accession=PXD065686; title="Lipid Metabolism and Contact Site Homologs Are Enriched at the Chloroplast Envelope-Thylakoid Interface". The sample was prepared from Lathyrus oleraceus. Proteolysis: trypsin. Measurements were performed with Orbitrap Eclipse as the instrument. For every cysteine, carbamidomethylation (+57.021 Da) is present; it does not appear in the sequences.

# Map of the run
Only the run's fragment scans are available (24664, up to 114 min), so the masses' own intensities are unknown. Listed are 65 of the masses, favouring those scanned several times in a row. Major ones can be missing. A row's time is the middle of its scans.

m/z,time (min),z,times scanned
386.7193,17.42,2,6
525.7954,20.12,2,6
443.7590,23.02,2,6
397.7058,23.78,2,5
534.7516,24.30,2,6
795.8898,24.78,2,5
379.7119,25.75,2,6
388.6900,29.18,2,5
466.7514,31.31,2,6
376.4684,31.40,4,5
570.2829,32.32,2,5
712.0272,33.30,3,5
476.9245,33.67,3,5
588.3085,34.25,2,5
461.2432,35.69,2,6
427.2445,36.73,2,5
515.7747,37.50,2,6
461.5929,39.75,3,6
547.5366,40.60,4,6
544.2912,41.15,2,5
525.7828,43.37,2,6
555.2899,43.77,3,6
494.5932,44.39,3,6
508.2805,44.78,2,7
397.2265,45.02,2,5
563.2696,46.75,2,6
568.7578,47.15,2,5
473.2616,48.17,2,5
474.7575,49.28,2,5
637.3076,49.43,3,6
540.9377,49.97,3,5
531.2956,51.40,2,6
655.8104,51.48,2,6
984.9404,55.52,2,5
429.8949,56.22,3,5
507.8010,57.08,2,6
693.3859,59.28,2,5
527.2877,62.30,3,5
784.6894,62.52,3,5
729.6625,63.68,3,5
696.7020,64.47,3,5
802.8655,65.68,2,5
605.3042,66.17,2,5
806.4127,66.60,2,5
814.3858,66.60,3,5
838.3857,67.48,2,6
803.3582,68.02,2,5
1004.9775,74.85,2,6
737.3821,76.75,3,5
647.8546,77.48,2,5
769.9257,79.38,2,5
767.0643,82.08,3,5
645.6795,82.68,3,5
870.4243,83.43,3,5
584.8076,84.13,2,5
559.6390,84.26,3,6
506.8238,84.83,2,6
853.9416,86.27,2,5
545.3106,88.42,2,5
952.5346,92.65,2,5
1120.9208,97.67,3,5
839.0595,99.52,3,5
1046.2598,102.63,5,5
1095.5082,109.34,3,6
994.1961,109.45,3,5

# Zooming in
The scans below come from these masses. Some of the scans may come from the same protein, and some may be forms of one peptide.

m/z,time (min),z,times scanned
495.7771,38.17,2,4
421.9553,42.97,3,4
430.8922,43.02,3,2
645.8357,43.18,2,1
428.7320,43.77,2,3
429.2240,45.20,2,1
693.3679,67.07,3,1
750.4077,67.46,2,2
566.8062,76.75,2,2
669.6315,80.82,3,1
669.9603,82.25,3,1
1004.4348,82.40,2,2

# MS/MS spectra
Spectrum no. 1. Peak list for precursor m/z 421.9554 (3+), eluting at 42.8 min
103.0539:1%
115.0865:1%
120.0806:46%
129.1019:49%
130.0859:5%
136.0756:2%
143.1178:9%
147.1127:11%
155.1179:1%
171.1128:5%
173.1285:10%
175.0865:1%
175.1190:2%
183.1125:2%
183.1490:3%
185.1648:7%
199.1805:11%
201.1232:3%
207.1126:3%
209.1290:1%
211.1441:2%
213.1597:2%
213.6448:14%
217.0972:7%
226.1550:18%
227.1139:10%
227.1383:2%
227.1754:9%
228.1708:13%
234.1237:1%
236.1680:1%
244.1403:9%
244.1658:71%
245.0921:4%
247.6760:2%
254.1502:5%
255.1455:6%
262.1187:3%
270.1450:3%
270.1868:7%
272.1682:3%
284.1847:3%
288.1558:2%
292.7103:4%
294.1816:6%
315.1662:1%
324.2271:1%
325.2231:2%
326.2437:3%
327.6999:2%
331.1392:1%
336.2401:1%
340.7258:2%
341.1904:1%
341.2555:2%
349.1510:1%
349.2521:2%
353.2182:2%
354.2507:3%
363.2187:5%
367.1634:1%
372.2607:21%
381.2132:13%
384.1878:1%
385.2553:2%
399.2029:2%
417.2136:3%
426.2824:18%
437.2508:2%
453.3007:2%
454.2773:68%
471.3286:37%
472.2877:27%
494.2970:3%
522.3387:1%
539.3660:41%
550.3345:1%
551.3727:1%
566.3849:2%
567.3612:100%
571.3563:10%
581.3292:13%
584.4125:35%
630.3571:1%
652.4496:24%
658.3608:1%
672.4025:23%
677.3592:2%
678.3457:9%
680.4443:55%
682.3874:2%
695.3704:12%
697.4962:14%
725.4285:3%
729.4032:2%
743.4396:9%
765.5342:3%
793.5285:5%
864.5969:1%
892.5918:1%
Top candidate: SRPLLLIVKPK
Certainty: near certain, 99%
Ion assignments: 147.1127 -> y1 +K | 244.1658 -> y2 +P | 372.2607 -> y3 +K | 471.3286 -> y4 +V | 236.1680 -> y4^2 | 584.4125 -> y5 +I | 292.7103 -> y5^2 | 697.4962 -> y6 +L | 349.2521 -> y6^2 | 244.1403 -> b2 +SR | 341.1904 -> b3 +P | 454.2773 -> b4 +L | 567.3612 -> b5 +L | 284.1847 -> b5^2 | 680.4443 -> b6 +L | 340.7258 -> b6^2 | 793.5285 -> b7 +I | 892.5918 -> b8 +V | 129.1019 -> y1-H2O | 130.0859 -> y1-NH3 | 226.1550 -> y2-H2O | 227.1383 -> y2-NH3 | 354.2507 -> y3-H2O | 227.1139 -> b2-NH3 | 437.2508 -> b4-NH3 | 550.3345 -> b5-NH3 | 426.2824 -> a4 | 539.3660 -> a5 | 652.4496 -> a6 | 765.5342 -> a7 | 864.5969 -> a8 | 183.1490 -> internal PL-CO | 185.1648 -> internal IV-CO | 199.1805 -> internal LL-CO | 211.1441 -> internal PL | 213.1597 -> internal IV | 227.1754 -> internal LL | 228.1708 -> internal VK | 324.2271 -> internal PLL | 325.2231 -> internal VKP | 326.2437 -> internal LIV | 341.2555 -> internal IVK
Probable co-eluting peptide: FNSISFK [z=2] - 262.1187 -> b2 | 294.1816 -> y2 | 349.1510 -> b3 | 381.2132 -> y3 | 494.2970 -> y4 | 581.3292 -> y5 | 695.3704 -> y6

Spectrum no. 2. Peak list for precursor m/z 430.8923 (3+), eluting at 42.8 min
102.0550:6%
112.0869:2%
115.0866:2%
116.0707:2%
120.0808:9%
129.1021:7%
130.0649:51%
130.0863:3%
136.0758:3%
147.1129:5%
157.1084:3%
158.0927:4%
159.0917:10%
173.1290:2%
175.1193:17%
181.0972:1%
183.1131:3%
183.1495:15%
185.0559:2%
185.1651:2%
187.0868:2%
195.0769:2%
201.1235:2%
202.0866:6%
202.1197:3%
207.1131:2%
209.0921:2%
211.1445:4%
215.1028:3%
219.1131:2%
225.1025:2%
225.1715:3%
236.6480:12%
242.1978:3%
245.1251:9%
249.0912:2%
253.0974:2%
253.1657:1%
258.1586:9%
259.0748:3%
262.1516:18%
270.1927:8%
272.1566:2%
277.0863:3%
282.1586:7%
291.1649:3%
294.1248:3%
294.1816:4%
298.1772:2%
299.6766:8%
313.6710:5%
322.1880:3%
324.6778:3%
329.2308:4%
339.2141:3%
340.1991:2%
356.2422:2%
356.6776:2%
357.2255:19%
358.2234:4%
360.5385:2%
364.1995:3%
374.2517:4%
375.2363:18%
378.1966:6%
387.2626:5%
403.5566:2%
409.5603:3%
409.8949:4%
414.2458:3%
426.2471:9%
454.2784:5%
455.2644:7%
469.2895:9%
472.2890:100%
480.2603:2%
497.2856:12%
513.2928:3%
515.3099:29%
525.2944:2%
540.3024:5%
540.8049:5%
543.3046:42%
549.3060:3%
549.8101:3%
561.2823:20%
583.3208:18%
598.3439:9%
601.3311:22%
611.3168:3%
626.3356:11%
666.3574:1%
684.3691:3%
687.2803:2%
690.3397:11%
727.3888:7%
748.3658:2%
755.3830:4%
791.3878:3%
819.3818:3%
Top candidate: RLSWM[Oxidation]EPISR
Certainty: near certain, 99%
Ion assignments: 175.1193 -> y1 +R | 262.1516 -> y2 +S | 375.2363 -> y3 +I | 472.2890 -> y4 +P | 236.6480 -> y4^2 | 601.3311 -> y5 +E | 748.3658 -> y6 +M[Oxidation] | 270.1927 -> b2 +RL | 357.2255 -> b3 +S | 543.3046 -> b4 +W | 272.1566 -> b4^2 | 690.3397 -> b5 +M[Oxidation] | 819.3818 -> b6 +E | 157.1084 -> y1-H2O | 158.0927 -> y1-NH3 | 245.1251 -> y2-NH3 | 454.2784 -> y4-H2O | 455.2644 -> y4-NH3 | 583.3208 -> y5-H2O | 684.3691 -> y6-CH4SO | 253.1657 -> b2-NH3 | 339.2141 -> b3-H2O | 340.1991 -> b3-NH3 | 525.2944 -> b4-H2O | 755.3830 -> b6-CH4SO | 242.1978 -> a2 | 329.2308 -> a3 | 515.3099 -> a4 | 791.3878 -> a6 | 409.5603 -> p-CH4SO^3 | 173.1290 -> internal LS-CO | 183.1131 -> internal LS-H2O | 183.1495 -> internal PI-CO | 201.1235 -> internal LS | 211.1445 -> internal PI | 249.0912 -> internal M[Oxidation]E-CO | 259.0748 -> internal M[Oxidation]E-H2O | 277.0863 -> internal M[Oxidation]E | 298.1772 -> internal PIS | 102.0550 -> imm. E | 112.0869 -> imm. R-NH3 | 159.0917 -> imm. W | 409.8949 -> p-CH4SO^3 isotope

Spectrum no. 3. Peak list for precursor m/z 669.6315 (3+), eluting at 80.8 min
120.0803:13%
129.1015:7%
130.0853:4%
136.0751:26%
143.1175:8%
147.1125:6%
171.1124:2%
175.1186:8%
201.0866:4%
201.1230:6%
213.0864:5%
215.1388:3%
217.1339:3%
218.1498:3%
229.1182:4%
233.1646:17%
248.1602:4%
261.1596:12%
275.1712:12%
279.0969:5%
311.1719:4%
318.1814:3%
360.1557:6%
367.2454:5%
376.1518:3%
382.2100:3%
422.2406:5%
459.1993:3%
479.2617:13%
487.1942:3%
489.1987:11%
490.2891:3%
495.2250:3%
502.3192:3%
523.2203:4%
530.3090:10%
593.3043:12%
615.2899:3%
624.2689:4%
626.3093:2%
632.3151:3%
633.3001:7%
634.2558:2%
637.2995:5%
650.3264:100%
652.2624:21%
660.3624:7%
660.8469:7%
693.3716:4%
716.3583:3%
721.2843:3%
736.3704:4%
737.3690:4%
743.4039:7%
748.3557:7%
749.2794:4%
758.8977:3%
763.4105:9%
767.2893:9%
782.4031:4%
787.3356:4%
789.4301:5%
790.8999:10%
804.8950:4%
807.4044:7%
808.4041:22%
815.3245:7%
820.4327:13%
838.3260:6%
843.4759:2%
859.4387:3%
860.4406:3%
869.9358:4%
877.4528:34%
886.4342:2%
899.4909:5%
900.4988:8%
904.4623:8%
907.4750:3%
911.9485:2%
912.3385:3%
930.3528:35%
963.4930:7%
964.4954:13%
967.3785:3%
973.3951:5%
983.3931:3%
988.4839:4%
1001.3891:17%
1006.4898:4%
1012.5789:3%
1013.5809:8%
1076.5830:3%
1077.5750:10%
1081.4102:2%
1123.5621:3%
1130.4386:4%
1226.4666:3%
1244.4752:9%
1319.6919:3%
Top candidate: YPDFEYDAEGGIGNGFGAK
Certainty: near certain, 98%
Ion assignments: 147.1125 -> y1 +K | 218.1498 -> y2 +A | 275.1712 -> y3 +G | 422.2406 -> y4 +F | 479.2617 -> y5 +G | 593.3043 -> y6 +N | 650.3264 -> y7 +G | 763.4105 -> y8 +I | 382.2100 -> y8^2 | 820.4327 -> y9 +G | 877.4528 -> y10 +G | 1006.4898 -> y11 +E | 376.1518 -> b3 +YPD | 523.2203 -> b4 +F | 652.2624 -> b5 +E | 815.3245 -> b6 +Y | 930.3528 -> b7 +D | 1001.3891 -> b8 +A | 1130.4386 -> b9 +E | 1244.4752 -> b11 +GG | 129.1015 -> y1-H2O | 130.0853 -> y1-NH3 | 201.1230 -> y2-NH3 | 633.3001 -> y7-NH3 | 988.4839 -> y11-H2O | 634.2558 -> b5-H2O | 912.3385 -> b7-H2O | 1226.4666 -> b11-H2O | 495.2250 -> a4 | 624.2689 -> a5 | 787.3356 -> a6 | 973.3951 -> a8 | 143.1175 -> internal GI-CO | 171.1124 -> internal GI | 201.0866 -> internal AE | 213.0864 -> internal PD | 279.0969 -> internal YD | 360.1557 -> internal PDF | 489.1987 -> internal PDFE | 767.2893 -> internal PDFEYD | 120.0803 -> imm. F | 136.0751 -> imm. Y

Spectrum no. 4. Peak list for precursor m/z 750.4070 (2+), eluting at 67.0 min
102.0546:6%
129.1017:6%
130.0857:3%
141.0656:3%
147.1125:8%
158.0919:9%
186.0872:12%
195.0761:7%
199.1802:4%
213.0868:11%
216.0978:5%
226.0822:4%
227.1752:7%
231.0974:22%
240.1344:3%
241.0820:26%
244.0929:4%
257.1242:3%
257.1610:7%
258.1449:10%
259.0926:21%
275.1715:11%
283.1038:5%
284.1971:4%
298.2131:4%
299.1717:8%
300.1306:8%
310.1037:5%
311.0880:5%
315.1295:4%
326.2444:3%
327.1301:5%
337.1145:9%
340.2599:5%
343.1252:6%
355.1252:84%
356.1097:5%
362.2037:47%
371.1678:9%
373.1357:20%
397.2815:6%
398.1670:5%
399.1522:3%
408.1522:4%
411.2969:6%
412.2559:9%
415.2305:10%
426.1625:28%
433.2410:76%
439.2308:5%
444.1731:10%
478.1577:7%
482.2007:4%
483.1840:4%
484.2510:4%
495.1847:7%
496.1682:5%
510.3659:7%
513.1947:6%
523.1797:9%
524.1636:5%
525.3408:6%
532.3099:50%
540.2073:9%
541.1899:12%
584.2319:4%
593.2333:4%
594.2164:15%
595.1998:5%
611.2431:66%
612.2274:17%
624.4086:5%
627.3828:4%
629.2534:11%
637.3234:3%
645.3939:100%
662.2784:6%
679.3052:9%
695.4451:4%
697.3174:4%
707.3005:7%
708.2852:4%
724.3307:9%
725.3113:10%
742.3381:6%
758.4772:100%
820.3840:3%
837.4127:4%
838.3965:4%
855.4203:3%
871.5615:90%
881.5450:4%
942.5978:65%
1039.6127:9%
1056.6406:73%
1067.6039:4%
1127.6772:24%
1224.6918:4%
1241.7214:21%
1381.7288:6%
Top candidate: EENANALILVASQK
Certainty: near certain, 99%
Ion assignments: 147.1125 -> y1 +K | 275.1715 -> y2 +Q | 362.2037 -> y3 +S | 433.2410 -> y4 +A | 532.3099 -> y5 +V | 645.3939 -> y6 +L | 758.4772 -> y7 +I | 871.5615 -> y8 +L | 942.5978 -> y9 +A | 1056.6406 -> y10 +N | 1127.6772 -> y11 +A | 1241.7214 -> y12 +N | 259.0926 -> b2 +EE | 373.1357 -> b3 +N | 444.1731 -> b4 +A | 629.2534 -> b6 +NA | 742.3381 -> b7 +L | 855.4203 -> b8 +I | 129.1017 -> y1-H2O | 130.0857 -> y1-NH3 | 257.1610 -> y2-H2O | 258.1449 -> y2-NH3 | 415.2305 -> y4-H2O | 627.3828 -> y6-H2O | 1039.6127 -> y10-NH3 | 1224.6918 -> y12-NH3 | 241.0820 -> b2-H2O | 355.1252 -> b3-H2O | 356.1097 -> b3-NH3 | 426.1625 -> b4-H2O | 540.2073 -> b5-H2O | 541.1899 -> b5-NH3 | 611.2431 -> b6-H2O | 612.2274 -> b6-NH3 | 724.3307 -> b7-H2O | 725.3113 -> b7-NH3 | 837.4127 -> b8-H2O | 838.3965 -> b8-NH3 | 102.0546 -> a1 | 231.0974 -> a2 | 158.0919 -> internal NA-CO | 186.0872 -> internal NA | 199.1802 -> internal LI-CO | 216.0978 -> internal SQ | 226.0822 -> internal EN-H2O | 227.1752 -> internal LI | 244.0929 -> internal EN | 257.1242 -> internal ANA | 284.1971 -> internal LVA | 298.2131 -> internal ALI | 299.1717 -> internal NAL | 300.1306 -> internal NAN | 315.1295 -> internal ENA | 326.2444 -> internal ILV | 340.2599 -> internal LIL | 371.1678 -> internal NANA | 397.2815 -> internal ILVA | 411.2969 -> internal ALIL | 412.2559 -> internal NALI

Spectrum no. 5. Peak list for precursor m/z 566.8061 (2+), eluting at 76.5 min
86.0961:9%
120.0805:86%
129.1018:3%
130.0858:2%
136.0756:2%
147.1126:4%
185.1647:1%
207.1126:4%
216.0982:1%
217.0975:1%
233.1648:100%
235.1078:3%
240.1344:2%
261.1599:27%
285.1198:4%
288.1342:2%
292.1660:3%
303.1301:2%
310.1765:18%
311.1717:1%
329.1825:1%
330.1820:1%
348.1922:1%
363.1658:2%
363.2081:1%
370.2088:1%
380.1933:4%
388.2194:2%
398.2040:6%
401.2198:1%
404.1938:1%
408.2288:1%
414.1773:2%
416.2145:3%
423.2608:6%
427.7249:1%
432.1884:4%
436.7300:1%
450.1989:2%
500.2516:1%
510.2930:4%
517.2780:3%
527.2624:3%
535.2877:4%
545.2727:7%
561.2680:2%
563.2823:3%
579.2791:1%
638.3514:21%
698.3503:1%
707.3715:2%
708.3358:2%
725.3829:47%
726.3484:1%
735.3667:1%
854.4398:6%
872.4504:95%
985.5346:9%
Top candidate: FLFSAGSIYK
Certainty: near certain, 99%
Ion assignments: 147.1126 -> y1 +K | 310.1765 -> y2 +Y | 423.2608 -> y3 +I | 510.2930 -> y4 +S | 638.3514 -> y6 +AG | 725.3829 -> y7 +S | 872.4504 -> y8 +F | 436.7300 -> y8^2 | 985.5346 -> y9 +L | 261.1599 -> b2 +FL | 408.2288 -> b3 +F | 129.1018 -> y1-H2O | 130.0858 -> y1-NH3 | 292.1660 -> y2-H2O | 707.3715 -> y7-H2O | 854.4398 -> y8-H2O | 427.7249 -> y8-H2O^2 | 233.1648 -> a2 | 207.1126 -> internal FS-CO | 216.0982 -> internal SAG | 217.0975 -> internal FS-H2O | 235.1078 -> internal FS | 303.1301 -> internal SAGS | 329.1825 -> internal AGSI | 330.1820 -> internal LFS-H2O | 348.1922 -> internal LFS | 363.1658 -> internal FSAG | 86.0961 -> imm. L/I | 120.0805 -> imm. F | 136.0756 -> imm. Y

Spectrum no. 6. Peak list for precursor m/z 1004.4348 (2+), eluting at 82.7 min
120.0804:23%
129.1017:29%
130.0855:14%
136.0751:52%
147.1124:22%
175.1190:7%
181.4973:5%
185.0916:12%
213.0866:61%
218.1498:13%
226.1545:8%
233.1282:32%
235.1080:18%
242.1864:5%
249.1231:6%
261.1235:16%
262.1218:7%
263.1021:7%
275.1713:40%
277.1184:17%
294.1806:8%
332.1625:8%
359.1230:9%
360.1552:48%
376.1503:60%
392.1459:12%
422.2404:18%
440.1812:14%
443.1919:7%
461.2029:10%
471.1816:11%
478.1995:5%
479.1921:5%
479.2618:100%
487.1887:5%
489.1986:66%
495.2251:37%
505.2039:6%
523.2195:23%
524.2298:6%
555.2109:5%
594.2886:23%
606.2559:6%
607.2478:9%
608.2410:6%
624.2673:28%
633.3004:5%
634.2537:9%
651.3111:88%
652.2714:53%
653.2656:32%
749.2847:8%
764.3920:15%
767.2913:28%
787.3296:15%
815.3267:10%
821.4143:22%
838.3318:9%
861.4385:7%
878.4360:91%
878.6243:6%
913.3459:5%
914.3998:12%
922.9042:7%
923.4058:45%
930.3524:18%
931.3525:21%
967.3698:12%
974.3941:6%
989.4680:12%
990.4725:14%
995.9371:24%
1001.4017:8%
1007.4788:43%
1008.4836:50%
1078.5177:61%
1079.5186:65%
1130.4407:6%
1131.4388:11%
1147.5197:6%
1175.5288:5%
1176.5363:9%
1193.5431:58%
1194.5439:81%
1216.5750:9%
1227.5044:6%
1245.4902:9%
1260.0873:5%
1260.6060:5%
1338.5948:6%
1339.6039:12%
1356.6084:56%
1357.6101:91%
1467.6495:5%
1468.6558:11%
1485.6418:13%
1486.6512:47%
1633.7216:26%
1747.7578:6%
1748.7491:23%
Compared with scan 3, this peptide measures about 0.98 Da heavier. Recurring here: that scan's b6, b7, b9, y1, y2, y3, y4 and y5. Moved by the same mass: scan 3's y6 to 594.2886, y7 to 651.3111, y8 to 764.3920, y9 to 821.4143, y10 to 878.4360.
Top candidate: YPDFEYDAEGGIGN[Deamidated]GFGAK
Certainty: near certain, 99%
Ion assignments: 147.1124 -> y1 +K | 218.1498 -> y2 +A | 275.1713 -> y3 +G | 422.2404 -> y4 +F | 479.2618 -> y5 +G | 594.2886 -> y6 +N[Deamidated] | 651.3111 -> y7 +G | 764.3920 -> y8 +I | 821.4143 -> y9 +G | 878.4360 -> y10 +G | 1007.4788 -> y11 +E | 1078.5177 -> y12 +A | 1193.5431 -> y13 +D | 1356.6084 -> y14 +Y | 1485.6418 -> y15 +E | 1747.7578 -> y17 +DF | 922.9042 -> y18^2 +P | 261.1235 -> b2 +YP | 376.1503 -> b3 +D | 523.2195 -> b4 +F | 815.3267 -> b6 +EY | 930.3524 -> b7 +D | 1130.4407 -> b9 +AE | 129.1017 -> y1-H2O | 130.0855 -> y1-NH3 | 989.4680 -> y11-H2O | 1175.5288 -> y13-H2O | 1338.5948 -> y14-H2O | 1467.6495 -> y15-H2O | 505.2039 -> b4-H2O | 634.2537 -> b5-H2O | 233.1282 -> a2 | 495.2251 -> a4 | 787.3296 -> a6 | 185.0916 -> internal PD-CO | 213.0866 -> internal PD | 235.1080 -> internal DF-CO | 249.1231 -> internal FE-CO | 263.1021 -> internal DF | 277.1184 -> internal FE | 360.1552 -> internal PDF | 392.1459 -> internal DFE | 440.1812 -> internal FEY | 489.1986 -> internal PDFE | 555.2109 -> internal DFEY | 767.2913 -> internal PDFEYD | 120.0804 -> imm. F | 136.0751 -> imm. Y | 931.3525 -> b7 isotope | 990.4725 -> y11-H2O isotope | 1008.4836 -> y11 isotope | 1079.5186 -> y12 isotope | 1194.5439 -> y13 isotope | 1357.6101 -> y14 isotope

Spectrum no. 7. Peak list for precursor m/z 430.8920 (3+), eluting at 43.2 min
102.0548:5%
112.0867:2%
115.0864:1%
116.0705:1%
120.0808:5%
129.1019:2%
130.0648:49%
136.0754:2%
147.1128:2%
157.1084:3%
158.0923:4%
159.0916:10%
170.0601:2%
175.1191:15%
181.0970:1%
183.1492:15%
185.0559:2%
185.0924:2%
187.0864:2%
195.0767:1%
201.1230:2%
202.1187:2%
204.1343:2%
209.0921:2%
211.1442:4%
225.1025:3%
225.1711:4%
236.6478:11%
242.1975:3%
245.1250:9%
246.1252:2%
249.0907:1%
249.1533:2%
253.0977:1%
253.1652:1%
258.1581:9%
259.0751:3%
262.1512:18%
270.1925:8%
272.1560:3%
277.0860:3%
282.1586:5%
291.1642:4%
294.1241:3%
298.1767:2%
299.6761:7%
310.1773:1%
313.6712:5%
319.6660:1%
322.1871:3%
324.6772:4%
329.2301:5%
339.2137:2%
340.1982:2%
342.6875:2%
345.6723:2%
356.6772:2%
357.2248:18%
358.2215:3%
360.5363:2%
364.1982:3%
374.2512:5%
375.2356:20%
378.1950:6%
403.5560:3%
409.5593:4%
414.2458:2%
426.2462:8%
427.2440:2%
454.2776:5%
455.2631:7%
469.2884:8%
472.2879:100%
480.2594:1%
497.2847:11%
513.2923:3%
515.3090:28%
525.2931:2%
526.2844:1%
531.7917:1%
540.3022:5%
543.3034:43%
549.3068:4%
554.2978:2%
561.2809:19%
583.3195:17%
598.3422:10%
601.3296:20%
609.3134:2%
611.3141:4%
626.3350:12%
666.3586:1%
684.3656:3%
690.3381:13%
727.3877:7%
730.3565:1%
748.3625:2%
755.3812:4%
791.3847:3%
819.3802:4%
The same precursor as scan 2 and at about the same time. Shared peaks include scan 2's b6, y1, y2, y3, y4, y4^2, y5 and y6.
Top candidate: RLSWM[Oxidation]EPISR
Certainty: near certain, 99%
Ion assignments: 175.1191 -> y1 +R | 262.1512 -> y2 +S | 375.2356 -> y3 +I | 472.2879 -> y4 +P | 236.6478 -> y4^2 | 601.3296 -> y5 +E | 748.3625 -> y6 +M[Oxidation] | 270.1925 -> b2 +RL | 357.2248 -> b3 +S | 543.3034 -> b4 +W | 272.1560 -> b4^2 | 690.3381 -> b5 +M[Oxidation] | 345.6723 -> b5^2 | 819.3802 -> b6 +E | 157.1084 -> y1-H2O | 158.0923 -> y1-NH3 | 245.1250 -> y2-NH3 | 454.2776 -> y4-H2O | 455.2631 -> y4-NH3 | 583.3195 -> y5-H2O | 684.3656 -> y6-CH4SO | 730.3565 -> y6-H2O | 253.1652 -> b2-NH3 | 339.2137 -> b3-H2O | 340.1982 -> b3-NH3 | 525.2931 -> b4-H2O | 755.3812 -> b6-CH4SO | 242.1975 -> a2 | 329.2301 -> a3 | 515.3090 -> a4 | 791.3847 -> a6 | 409.5593 -> p-CH4SO^3 | 183.1492 -> internal PI-CO | 201.1230 -> internal LS | 211.1442 -> internal PI | 249.0907 -> internal M[Oxidation]E-CO | 259.0751 -> internal M[Oxidation]E-H2O | 277.0860 -> internal M[Oxidation]E | 298.1767 -> internal PIS | 102.0548 -> imm. E | 112.0867 -> imm. R-NH3 | 159.0916 -> imm. W

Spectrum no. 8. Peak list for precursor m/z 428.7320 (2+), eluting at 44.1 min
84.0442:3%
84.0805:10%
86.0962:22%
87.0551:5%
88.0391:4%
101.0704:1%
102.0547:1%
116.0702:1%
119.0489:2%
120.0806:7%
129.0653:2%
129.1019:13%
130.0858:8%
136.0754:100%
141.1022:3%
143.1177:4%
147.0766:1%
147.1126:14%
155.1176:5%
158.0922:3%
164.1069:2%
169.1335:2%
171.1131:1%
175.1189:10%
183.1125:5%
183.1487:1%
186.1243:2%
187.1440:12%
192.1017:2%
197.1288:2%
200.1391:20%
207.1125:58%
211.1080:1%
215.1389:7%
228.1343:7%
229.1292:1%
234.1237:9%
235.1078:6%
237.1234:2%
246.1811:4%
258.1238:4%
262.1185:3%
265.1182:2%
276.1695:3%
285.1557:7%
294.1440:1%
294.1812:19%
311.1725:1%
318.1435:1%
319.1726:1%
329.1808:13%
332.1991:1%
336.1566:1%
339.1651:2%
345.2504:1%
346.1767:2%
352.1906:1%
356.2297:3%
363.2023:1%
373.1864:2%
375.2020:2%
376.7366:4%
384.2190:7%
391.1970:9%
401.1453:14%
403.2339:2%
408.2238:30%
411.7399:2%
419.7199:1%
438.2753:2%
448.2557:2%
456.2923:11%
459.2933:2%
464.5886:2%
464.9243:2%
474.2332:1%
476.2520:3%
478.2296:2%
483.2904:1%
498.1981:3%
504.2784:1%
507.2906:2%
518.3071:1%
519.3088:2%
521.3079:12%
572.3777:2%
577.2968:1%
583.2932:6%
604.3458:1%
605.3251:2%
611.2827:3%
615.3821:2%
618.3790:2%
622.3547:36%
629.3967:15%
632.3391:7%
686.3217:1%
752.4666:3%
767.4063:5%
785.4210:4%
Top candidate: AYTINFK
Certainty: near certain, 99%
Ion assignments: 147.1126 -> y1 +K | 294.1812 -> y2 +F | 408.2238 -> y3 +N | 521.3079 -> y4 +I | 622.3547 -> y5 +T | 785.4210 -> y6 +Y | 235.1078 -> b2 +AY | 336.1566 -> b3 +T | 129.1019 -> y1-H2O | 130.0858 -> y1-NH3 | 276.1695 -> y2-H2O | 391.1970 -> y3-NH3 | 504.2784 -> y4-NH3 | 604.3458 -> y5-H2O | 605.3251 -> y5-NH3 | 767.4063 -> y6-H2O | 318.1435 -> b3-H2O | 207.1125 -> a2 | 187.1440 -> internal TI-CO | 197.1288 -> internal TI-H2O | 200.1391 -> internal IN-CO | 215.1389 -> internal TI | 228.1343 -> internal IN | 234.1237 -> internal NF-CO | 237.1234 -> internal YT-CO | 262.1185 -> internal NF | 265.1182 -> internal YT | 311.1725 -> internal TIN-H2O | 329.1808 -> internal TIN | 375.2020 -> internal INF | 476.2520 -> internal TINF | 84.0805 -> imm. K-NH3 | 86.0962 -> imm. L/I | 87.0551 -> imm. N | 120.0806 -> imm. F | 136.0754 -> imm. Y

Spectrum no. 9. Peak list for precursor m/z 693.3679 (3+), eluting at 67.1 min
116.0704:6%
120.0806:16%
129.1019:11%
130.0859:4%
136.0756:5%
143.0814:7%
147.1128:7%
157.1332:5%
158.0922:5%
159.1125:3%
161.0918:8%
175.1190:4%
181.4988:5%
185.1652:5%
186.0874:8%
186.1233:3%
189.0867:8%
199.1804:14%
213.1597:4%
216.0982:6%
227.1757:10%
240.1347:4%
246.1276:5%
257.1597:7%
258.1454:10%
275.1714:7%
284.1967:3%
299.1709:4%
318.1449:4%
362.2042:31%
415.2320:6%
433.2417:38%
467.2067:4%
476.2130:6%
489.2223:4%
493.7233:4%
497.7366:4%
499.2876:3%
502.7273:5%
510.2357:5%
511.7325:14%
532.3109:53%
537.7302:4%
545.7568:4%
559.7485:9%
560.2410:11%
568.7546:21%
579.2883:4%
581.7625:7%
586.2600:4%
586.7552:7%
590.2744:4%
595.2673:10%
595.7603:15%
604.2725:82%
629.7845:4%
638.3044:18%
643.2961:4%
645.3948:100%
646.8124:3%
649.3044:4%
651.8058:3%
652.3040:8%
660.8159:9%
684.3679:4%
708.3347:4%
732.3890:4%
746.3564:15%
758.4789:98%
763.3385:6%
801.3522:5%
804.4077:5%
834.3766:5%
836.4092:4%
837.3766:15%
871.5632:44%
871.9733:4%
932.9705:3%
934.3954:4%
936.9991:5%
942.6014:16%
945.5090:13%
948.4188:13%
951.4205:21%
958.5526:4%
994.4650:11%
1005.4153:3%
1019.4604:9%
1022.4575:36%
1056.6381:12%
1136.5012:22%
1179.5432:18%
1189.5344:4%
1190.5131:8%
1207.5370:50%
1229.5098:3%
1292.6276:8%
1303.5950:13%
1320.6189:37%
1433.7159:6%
Against scan 4, this peptide measures about 578.28 Da heavier. The peaks in common include scan 4's y3, y4, y5, y6, y7, y8, y9 and y10. Moved by the same mass: scan 4's b2 to 837.3766 (b7 here), b3 to 951.4205 (b8 here), b4 to 1022.4575 (b9 here), b6 to 1207.5370 (b11 here), b7 to 1320.6189 (b12 here).
Top candidate: STFSREENANALILVASQK
Certainty: near certain, 99%
Ion assignments: 147.1128 -> y1 +K | 275.1714 -> y2 +Q | 362.2042 -> y3 +S | 433.2417 -> y4 +A | 532.3109 -> y5 +V | 645.3948 -> y6 +L | 758.4789 -> y7 +I | 871.5632 -> y8 +L | 942.6014 -> y9 +A | 1056.6381 -> y10 +N | 871.9733 -> y16^2 | 945.5090 -> y17^2 +F | 189.0867 -> b2 +ST | 579.2883 -> b5 +FSR | 708.3347 -> b6 +E | 837.3766 -> b7 +E | 951.4205 -> b8 +N | 476.2130 -> b8^2 | 1022.4575 -> b9 +A | 511.7325 -> b9^2 | 1136.5012 -> b10 +N | 568.7546 -> b10^2 | 1207.5370 -> b11 +A | 604.2725 -> b11^2 | 1320.6189 -> b12 +L | 660.8159 -> b12^2 | 1433.7159 -> b13 +I | 129.1019 -> y1-H2O | 130.0859 -> y1-NH3 | 257.1597 -> y2-H2O | 258.1454 -> y2-NH3 | 415.2320 -> y4-H2O | 936.9991 -> y17-NH3^2 | 318.1449 -> b3-H2O | 934.3954 -> b8-NH3 | 467.2067 -> b8-H2O^2 | 502.7273 -> b9-H2O^2 | 559.7485 -> b10-H2O^2 | 560.2410 -> b10-NH3^2 | 1189.5344 -> b11-H2O | 1190.5131 -> b11-NH3 | 595.2673 -> b11-H2O^2 | 595.7603 -> b11-NH3^2 | 1303.5950 -> b12-NH3 | 651.8058 -> b12-H2O^2 | 652.3040 -> b12-NH3^2 | 161.0918 -> a2 | 994.4650 -> a9 | 1179.5432 -> a11 | 1292.6276 -> a12 | 158.0922 -> internal NA-CO | 185.1652 -> internal LV-CO | 186.0874 -> internal NA | 199.1804 -> internal LI-CO | 213.1597 -> internal LV | 216.0982 -> internal SQ | 227.1757 -> internal LI | 284.1967 -> internal LVA | 299.1709 -> internal NAL | 120.0806 -> imm. F

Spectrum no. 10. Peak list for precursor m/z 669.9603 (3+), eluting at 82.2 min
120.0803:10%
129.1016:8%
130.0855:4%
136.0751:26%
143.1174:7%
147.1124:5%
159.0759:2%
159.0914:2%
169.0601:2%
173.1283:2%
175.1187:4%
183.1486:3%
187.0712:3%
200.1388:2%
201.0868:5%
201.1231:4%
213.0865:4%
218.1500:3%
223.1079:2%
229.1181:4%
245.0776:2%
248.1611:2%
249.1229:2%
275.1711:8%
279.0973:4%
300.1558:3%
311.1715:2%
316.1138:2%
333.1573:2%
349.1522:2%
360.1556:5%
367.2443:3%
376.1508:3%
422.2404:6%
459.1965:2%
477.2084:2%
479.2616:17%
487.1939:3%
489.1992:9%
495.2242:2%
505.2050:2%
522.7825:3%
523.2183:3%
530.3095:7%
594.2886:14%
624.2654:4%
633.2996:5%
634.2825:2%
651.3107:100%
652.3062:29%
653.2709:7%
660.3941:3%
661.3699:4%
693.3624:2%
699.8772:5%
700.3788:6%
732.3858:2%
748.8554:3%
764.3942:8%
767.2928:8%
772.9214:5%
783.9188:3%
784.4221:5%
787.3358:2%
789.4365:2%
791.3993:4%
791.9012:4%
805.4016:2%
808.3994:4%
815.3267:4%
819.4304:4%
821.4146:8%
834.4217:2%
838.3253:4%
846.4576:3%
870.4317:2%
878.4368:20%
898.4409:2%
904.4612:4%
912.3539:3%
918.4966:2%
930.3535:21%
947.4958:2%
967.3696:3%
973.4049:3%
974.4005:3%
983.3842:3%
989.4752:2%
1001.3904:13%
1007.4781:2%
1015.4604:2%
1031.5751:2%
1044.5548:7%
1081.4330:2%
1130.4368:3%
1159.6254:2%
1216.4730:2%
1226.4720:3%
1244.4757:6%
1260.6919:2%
The same neutral mass as scan 6, in a different charge state and at about the same time. Recurring here: that scan's y4, y5, y6, y7, y8, y9, y10 and y11.
Top candidate: YPDFEYDAEGGIGN[Deamidated]GFGAK
Certainty: near certain, 99%
Ion assignments: 147.1124 -> y1 +K | 218.1500 -> y2 +A | 275.1711 -> y3 +G | 422.2404 -> y4 +F | 479.2616 -> y5 +G | 594.2886 -> y6 +N[Deamidated] | 651.3107 -> y7 +G | 764.3942 -> y8 +I | 821.4146 -> y9 +G | 878.4368 -> y10 +G | 1007.4781 -> y11 +E | 376.1508 -> b3 +YPD | 523.2183 -> b4 +F | 815.3267 -> b6 +EY | 930.3535 -> b7 +D | 1001.3904 -> b8 +A | 1130.4368 -> b9 +E | 1244.4757 -> b11 +GG | 129.1016 -> y1-H2O | 130.0855 -> y1-NH3 | 200.1388 -> y2-H2O | 201.1231 -> y2-NH3 | 634.2825 -> y7-NH3 | 989.4752 -> y11-H2O | 505.2050 -> b4-H2O | 983.3842 -> b8-H2O | 1226.4720 -> b11-H2O | 495.2242 -> a4 | 787.3358 -> a6 | 1216.4730 -> a11 | 159.0759 -> internal DA-CO | 187.0712 -> internal DA | 201.0868 -> internal AE | 213.0865 -> internal PD | 279.0973 -> internal YD | 316.1138 -> internal DAE | 333.1573 -> internal GFGA | 360.1556 -> internal PDF | 489.1992 -> internal PDFE | 767.2928 -> internal PDFEYD | 120.0803 -> imm. F | 136.0751 -> imm. Y

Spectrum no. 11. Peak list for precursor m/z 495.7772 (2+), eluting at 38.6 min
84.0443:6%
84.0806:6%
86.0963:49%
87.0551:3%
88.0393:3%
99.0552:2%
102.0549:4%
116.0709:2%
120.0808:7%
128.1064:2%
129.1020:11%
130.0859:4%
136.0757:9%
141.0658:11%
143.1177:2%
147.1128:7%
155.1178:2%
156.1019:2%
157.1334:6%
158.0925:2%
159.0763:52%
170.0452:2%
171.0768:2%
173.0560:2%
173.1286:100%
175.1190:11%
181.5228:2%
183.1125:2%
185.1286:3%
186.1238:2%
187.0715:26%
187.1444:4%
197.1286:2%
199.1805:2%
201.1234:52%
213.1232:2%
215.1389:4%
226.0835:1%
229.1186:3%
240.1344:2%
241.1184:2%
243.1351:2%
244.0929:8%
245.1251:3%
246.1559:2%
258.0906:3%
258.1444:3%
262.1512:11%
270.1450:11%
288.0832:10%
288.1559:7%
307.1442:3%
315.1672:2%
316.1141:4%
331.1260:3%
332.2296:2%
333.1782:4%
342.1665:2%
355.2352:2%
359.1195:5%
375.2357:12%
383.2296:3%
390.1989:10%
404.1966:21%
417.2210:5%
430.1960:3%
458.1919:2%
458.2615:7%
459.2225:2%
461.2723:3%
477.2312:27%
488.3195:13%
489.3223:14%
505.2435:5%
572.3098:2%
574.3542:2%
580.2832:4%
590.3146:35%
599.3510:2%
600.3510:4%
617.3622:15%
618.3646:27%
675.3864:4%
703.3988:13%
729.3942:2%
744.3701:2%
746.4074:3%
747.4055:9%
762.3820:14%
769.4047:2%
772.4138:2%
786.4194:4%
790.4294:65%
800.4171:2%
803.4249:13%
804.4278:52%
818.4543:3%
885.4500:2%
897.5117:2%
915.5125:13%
Top candidate: SLSIISGGEK
Certainty: near certain, 99%
Ion assignments: 147.1128 -> y1 +K | 333.1782 -> y3 +GE | 390.1989 -> y4 +G | 477.2312 -> y5 +S | 590.3146 -> y6 +I | 703.3988 -> y7 +I | 790.4294 -> y8 +S | 201.1234 -> b2 +SL | 288.1559 -> b3 +S | 129.1020 -> y1-H2O | 130.0859 -> y1-NH3 | 258.1444 -> y2-H2O | 315.1672 -> y3-H2O | 459.2225 -> y5-H2O | 572.3098 -> y6-H2O | 772.4138 -> y8-H2O | 183.1125 -> b2-H2O | 270.1450 -> b3-H2O | 383.2296 -> b4-H2O | 173.1286 -> a2 | 331.1260 -> internal SGGE | 84.0443 -> imm. E-H2O | 84.0806 -> imm. K-NH3 | 86.0963 -> imm. L/I | 102.0549 -> imm. E
Probable co-eluting peptide: DAGEELLSR [z=2] - 175.1190 -> y1 | 187.0715 -> b2 | 244.0929 -> b3 | 262.1512 -> y2 | 375.2357 -> y3 | 488.3195 -> y4 | 617.3622 -> y5 | 746.4074 -> y6 | 803.4249 -> y7

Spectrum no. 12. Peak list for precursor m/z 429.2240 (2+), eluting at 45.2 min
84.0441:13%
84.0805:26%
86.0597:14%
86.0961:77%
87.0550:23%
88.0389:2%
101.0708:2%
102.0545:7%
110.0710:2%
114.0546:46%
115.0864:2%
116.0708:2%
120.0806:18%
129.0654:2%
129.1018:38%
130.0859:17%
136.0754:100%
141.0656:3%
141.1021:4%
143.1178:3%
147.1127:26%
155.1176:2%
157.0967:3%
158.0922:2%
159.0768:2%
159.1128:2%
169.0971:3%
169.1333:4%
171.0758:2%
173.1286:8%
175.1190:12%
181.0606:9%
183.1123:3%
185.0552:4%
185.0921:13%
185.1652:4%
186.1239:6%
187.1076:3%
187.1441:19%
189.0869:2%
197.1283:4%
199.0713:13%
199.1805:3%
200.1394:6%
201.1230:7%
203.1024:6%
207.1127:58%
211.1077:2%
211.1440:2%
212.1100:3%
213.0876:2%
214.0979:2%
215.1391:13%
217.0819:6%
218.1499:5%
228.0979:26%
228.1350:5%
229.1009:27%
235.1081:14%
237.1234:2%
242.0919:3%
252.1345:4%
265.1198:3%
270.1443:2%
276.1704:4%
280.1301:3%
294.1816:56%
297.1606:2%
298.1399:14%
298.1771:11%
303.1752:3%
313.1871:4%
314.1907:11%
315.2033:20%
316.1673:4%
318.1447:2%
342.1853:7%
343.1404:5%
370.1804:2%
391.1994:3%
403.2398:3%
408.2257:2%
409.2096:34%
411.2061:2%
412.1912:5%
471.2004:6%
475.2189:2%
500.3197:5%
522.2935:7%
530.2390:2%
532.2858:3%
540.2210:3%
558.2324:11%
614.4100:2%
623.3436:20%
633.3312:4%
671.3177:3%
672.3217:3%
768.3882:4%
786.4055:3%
Compared with scan 8, this peptide measures about 0.98 Da heavier. Recurring here: that scan's b2, y1 and y2. Moved by the same mass: that scan's y3 to 409.2096, y4 to 522.2935, y5 to 623.3436, y6 to 786.4055.
Top candidate: AYTIN[Deamidated]FK
Certainty: near certain, 99%
Ion assignments: 147.1127 -> y1 +K | 294.1816 -> y2 +F | 409.2096 -> y3 +N[Deamidated] | 522.2935 -> y4 +I | 623.3436 -> y5 +T | 786.4055 -> y6 +Y | 235.1081 -> b2 +AY | 129.1018 -> y1-H2O | 130.0859 -> y1-NH3 | 276.1704 -> y2-H2O | 391.1994 -> y3-H2O | 768.3882 -> y6-H2O | 318.1447 -> b3-H2O | 207.1127 -> a2 | 187.1441 -> internal TI-CO | 197.1283 -> internal TI-H2O | 215.1391 -> internal TI | 237.1234 -> internal YT-CO | 265.1198 -> internal YT | 84.0805 -> imm. K-NH3 | 86.0961 -> imm. L/I | 120.0806 -> imm. F | 136.0754 -> imm. Y

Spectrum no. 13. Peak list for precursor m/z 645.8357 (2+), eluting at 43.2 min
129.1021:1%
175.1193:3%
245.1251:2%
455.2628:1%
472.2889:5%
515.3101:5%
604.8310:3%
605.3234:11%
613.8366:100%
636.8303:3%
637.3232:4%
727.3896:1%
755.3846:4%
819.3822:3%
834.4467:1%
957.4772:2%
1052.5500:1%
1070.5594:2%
Same neutral mass as scan 2, at another charge and at about the same time. Shared peaks include that scan's b6, y1 and y4.
Top candidate: RLSWM[Oxidation]EPISR
Certainty: toss-up, 60%
Competing matches: something unlisted (toss-up, 40%)
Ion assignments: 175.1193 -> y1 +R | 472.2889 -> y4 +PIS | 819.3822 -> b6 | 245.1251 -> y2-NH3 | 455.2628 -> y4-NH3 | 957.4772 -> y8-CH4SO | 1070.5594 -> y9-CH4SO | 755.3846 -> b6-CH4SO | 1052.5500 -> b9-CH4SO | 613.8366 -> p-CH4SO^2 | 636.8303 -> p-H2O^2 | 637.3232 -> p-NH3^2

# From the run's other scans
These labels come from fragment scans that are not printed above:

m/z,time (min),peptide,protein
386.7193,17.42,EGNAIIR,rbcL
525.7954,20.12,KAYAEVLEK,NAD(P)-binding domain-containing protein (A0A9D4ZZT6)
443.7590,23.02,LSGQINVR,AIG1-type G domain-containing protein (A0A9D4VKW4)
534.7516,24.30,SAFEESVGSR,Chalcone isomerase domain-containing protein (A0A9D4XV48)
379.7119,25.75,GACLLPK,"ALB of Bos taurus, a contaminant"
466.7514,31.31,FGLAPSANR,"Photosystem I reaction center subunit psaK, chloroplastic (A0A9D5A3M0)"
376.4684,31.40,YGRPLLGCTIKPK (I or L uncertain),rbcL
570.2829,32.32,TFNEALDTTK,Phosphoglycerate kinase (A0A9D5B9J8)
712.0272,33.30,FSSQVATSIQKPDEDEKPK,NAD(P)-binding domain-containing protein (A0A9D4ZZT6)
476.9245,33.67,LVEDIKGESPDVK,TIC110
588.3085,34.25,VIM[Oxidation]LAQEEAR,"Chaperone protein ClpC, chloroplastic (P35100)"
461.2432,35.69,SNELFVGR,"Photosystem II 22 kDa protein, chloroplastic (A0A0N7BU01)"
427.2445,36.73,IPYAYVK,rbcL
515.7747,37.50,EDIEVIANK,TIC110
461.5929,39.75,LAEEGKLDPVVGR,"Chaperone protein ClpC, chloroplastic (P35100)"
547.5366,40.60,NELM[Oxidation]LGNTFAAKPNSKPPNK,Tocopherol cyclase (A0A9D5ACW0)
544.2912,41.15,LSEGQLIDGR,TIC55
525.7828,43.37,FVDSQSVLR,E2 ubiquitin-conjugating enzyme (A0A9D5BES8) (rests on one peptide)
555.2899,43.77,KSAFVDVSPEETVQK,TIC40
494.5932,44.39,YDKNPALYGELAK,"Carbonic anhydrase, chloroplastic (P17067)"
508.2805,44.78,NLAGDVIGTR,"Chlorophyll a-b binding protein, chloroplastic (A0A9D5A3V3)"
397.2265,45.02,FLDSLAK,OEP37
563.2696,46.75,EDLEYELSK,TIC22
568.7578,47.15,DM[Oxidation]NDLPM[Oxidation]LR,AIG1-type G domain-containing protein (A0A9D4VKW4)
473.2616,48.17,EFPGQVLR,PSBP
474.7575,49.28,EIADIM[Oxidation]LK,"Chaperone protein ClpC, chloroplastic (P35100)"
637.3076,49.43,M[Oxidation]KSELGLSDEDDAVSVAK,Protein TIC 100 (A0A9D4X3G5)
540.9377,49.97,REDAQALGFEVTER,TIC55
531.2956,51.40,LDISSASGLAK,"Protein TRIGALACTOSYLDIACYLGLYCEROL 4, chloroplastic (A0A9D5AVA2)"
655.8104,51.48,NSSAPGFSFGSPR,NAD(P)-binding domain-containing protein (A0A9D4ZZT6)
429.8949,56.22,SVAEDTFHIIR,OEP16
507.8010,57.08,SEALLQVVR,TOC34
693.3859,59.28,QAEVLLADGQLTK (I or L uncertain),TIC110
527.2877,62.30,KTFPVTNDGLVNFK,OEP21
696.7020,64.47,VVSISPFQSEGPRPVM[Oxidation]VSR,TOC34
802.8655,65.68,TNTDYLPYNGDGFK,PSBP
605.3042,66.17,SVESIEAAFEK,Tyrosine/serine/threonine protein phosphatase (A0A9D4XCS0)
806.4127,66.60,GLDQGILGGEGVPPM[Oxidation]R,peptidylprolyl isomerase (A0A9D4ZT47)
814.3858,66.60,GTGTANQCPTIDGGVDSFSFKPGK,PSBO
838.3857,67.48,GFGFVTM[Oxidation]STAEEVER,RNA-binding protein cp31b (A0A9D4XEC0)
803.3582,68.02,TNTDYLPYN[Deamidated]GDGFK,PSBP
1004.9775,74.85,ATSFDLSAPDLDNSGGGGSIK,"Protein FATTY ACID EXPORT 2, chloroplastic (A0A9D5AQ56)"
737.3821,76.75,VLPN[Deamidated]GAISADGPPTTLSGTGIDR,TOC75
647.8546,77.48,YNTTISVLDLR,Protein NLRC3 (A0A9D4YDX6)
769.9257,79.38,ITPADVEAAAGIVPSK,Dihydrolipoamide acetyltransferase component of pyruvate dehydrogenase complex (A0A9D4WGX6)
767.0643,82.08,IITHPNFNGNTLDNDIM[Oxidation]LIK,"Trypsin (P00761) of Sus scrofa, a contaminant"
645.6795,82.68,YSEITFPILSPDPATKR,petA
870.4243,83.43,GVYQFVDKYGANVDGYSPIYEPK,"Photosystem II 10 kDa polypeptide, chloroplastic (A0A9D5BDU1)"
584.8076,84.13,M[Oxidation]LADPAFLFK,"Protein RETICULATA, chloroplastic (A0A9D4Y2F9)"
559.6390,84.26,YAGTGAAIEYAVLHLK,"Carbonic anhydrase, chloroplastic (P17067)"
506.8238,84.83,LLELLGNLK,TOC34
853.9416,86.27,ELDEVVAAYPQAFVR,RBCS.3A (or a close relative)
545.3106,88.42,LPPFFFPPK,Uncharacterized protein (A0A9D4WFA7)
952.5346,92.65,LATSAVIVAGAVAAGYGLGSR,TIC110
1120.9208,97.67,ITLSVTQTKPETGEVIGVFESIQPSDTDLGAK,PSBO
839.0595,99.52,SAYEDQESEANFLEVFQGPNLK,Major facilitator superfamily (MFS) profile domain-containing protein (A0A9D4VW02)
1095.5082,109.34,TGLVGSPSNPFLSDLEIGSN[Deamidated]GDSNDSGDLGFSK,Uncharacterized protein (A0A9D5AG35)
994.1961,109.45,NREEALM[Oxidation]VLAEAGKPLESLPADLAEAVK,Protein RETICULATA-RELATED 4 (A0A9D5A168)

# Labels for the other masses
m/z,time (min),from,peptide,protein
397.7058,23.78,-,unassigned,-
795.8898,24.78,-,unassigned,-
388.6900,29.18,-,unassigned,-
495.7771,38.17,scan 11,SLSIISGGEK,"Probable sodium/metabolite cotransporter BASS4, chloroplastic (A0A9D4W844)"
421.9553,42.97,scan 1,SRPLLLIVKPK,"Probable sodium/metabolite cotransporter BASS4, chloroplastic (A0A9D4W844)"
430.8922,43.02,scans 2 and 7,RLSWM[Oxidation]EPISR,"Probable sodium/metabolite cotransporter BASS4, chloroplastic (A0A9D4W844)"
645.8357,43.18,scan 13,RLSWM[Oxidation]EPISR (uncertain),"Probable sodium/metabolite cotransporter BASS4, chloroplastic (A0A9D4W844), if the peptide is right"
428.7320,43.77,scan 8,AYTINFK,Uncharacterized protein (A0A9D5GXH4)
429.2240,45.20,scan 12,AYTIN[Deamidated]FK,Uncharacterized protein (A0A9D5GXH4)
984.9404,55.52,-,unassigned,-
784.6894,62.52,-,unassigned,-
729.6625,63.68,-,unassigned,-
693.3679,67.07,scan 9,STFSREENANALILVASQK,"Probable sodium/metabolite cotransporter BASS4, chloroplastic (A0A9D4W844)"
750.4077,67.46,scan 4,EENANALILVASQK,"Probable sodium/metabolite cotransporter BASS4, chloroplastic (A0A9D4W844)"
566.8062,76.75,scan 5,FLFSAGSIYK,Uncharacterized protein (A0A9D5GXH4)
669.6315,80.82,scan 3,YPDFEYDAEGGIGNGFGAK,Uncharacterized protein (A0A9D5GXH4)
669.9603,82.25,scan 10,YPDFEYDAEGGIGN[Deamidated]GFGAK,Uncharacterized protein (A0A9D5GXH4)
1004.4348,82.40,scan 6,YPDFEYDAEGGIGN[Deamidated]GFGAK,Uncharacterized protein (A0A9D5GXH4)
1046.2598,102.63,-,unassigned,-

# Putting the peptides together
- Scans 1, 2, 4, 7, 9 and 11: 5 peptides of Probable sodium/metabolite cotransporter BASS4, chloroplastic (KIW84_062931, A0A9D4W844). These scans cover residues 74-83, 297-307 and 333-361 of its 414 residues. Scan 13 may belong here too.
- Scans 3, 5, 6, 8, 10 and 12: 3 peptides of Uncharacterized protein (KIW84_013052, A0A9D5GXH4). These scans cover residues 57-63, 75-93 and 161-170 of its 240 residues.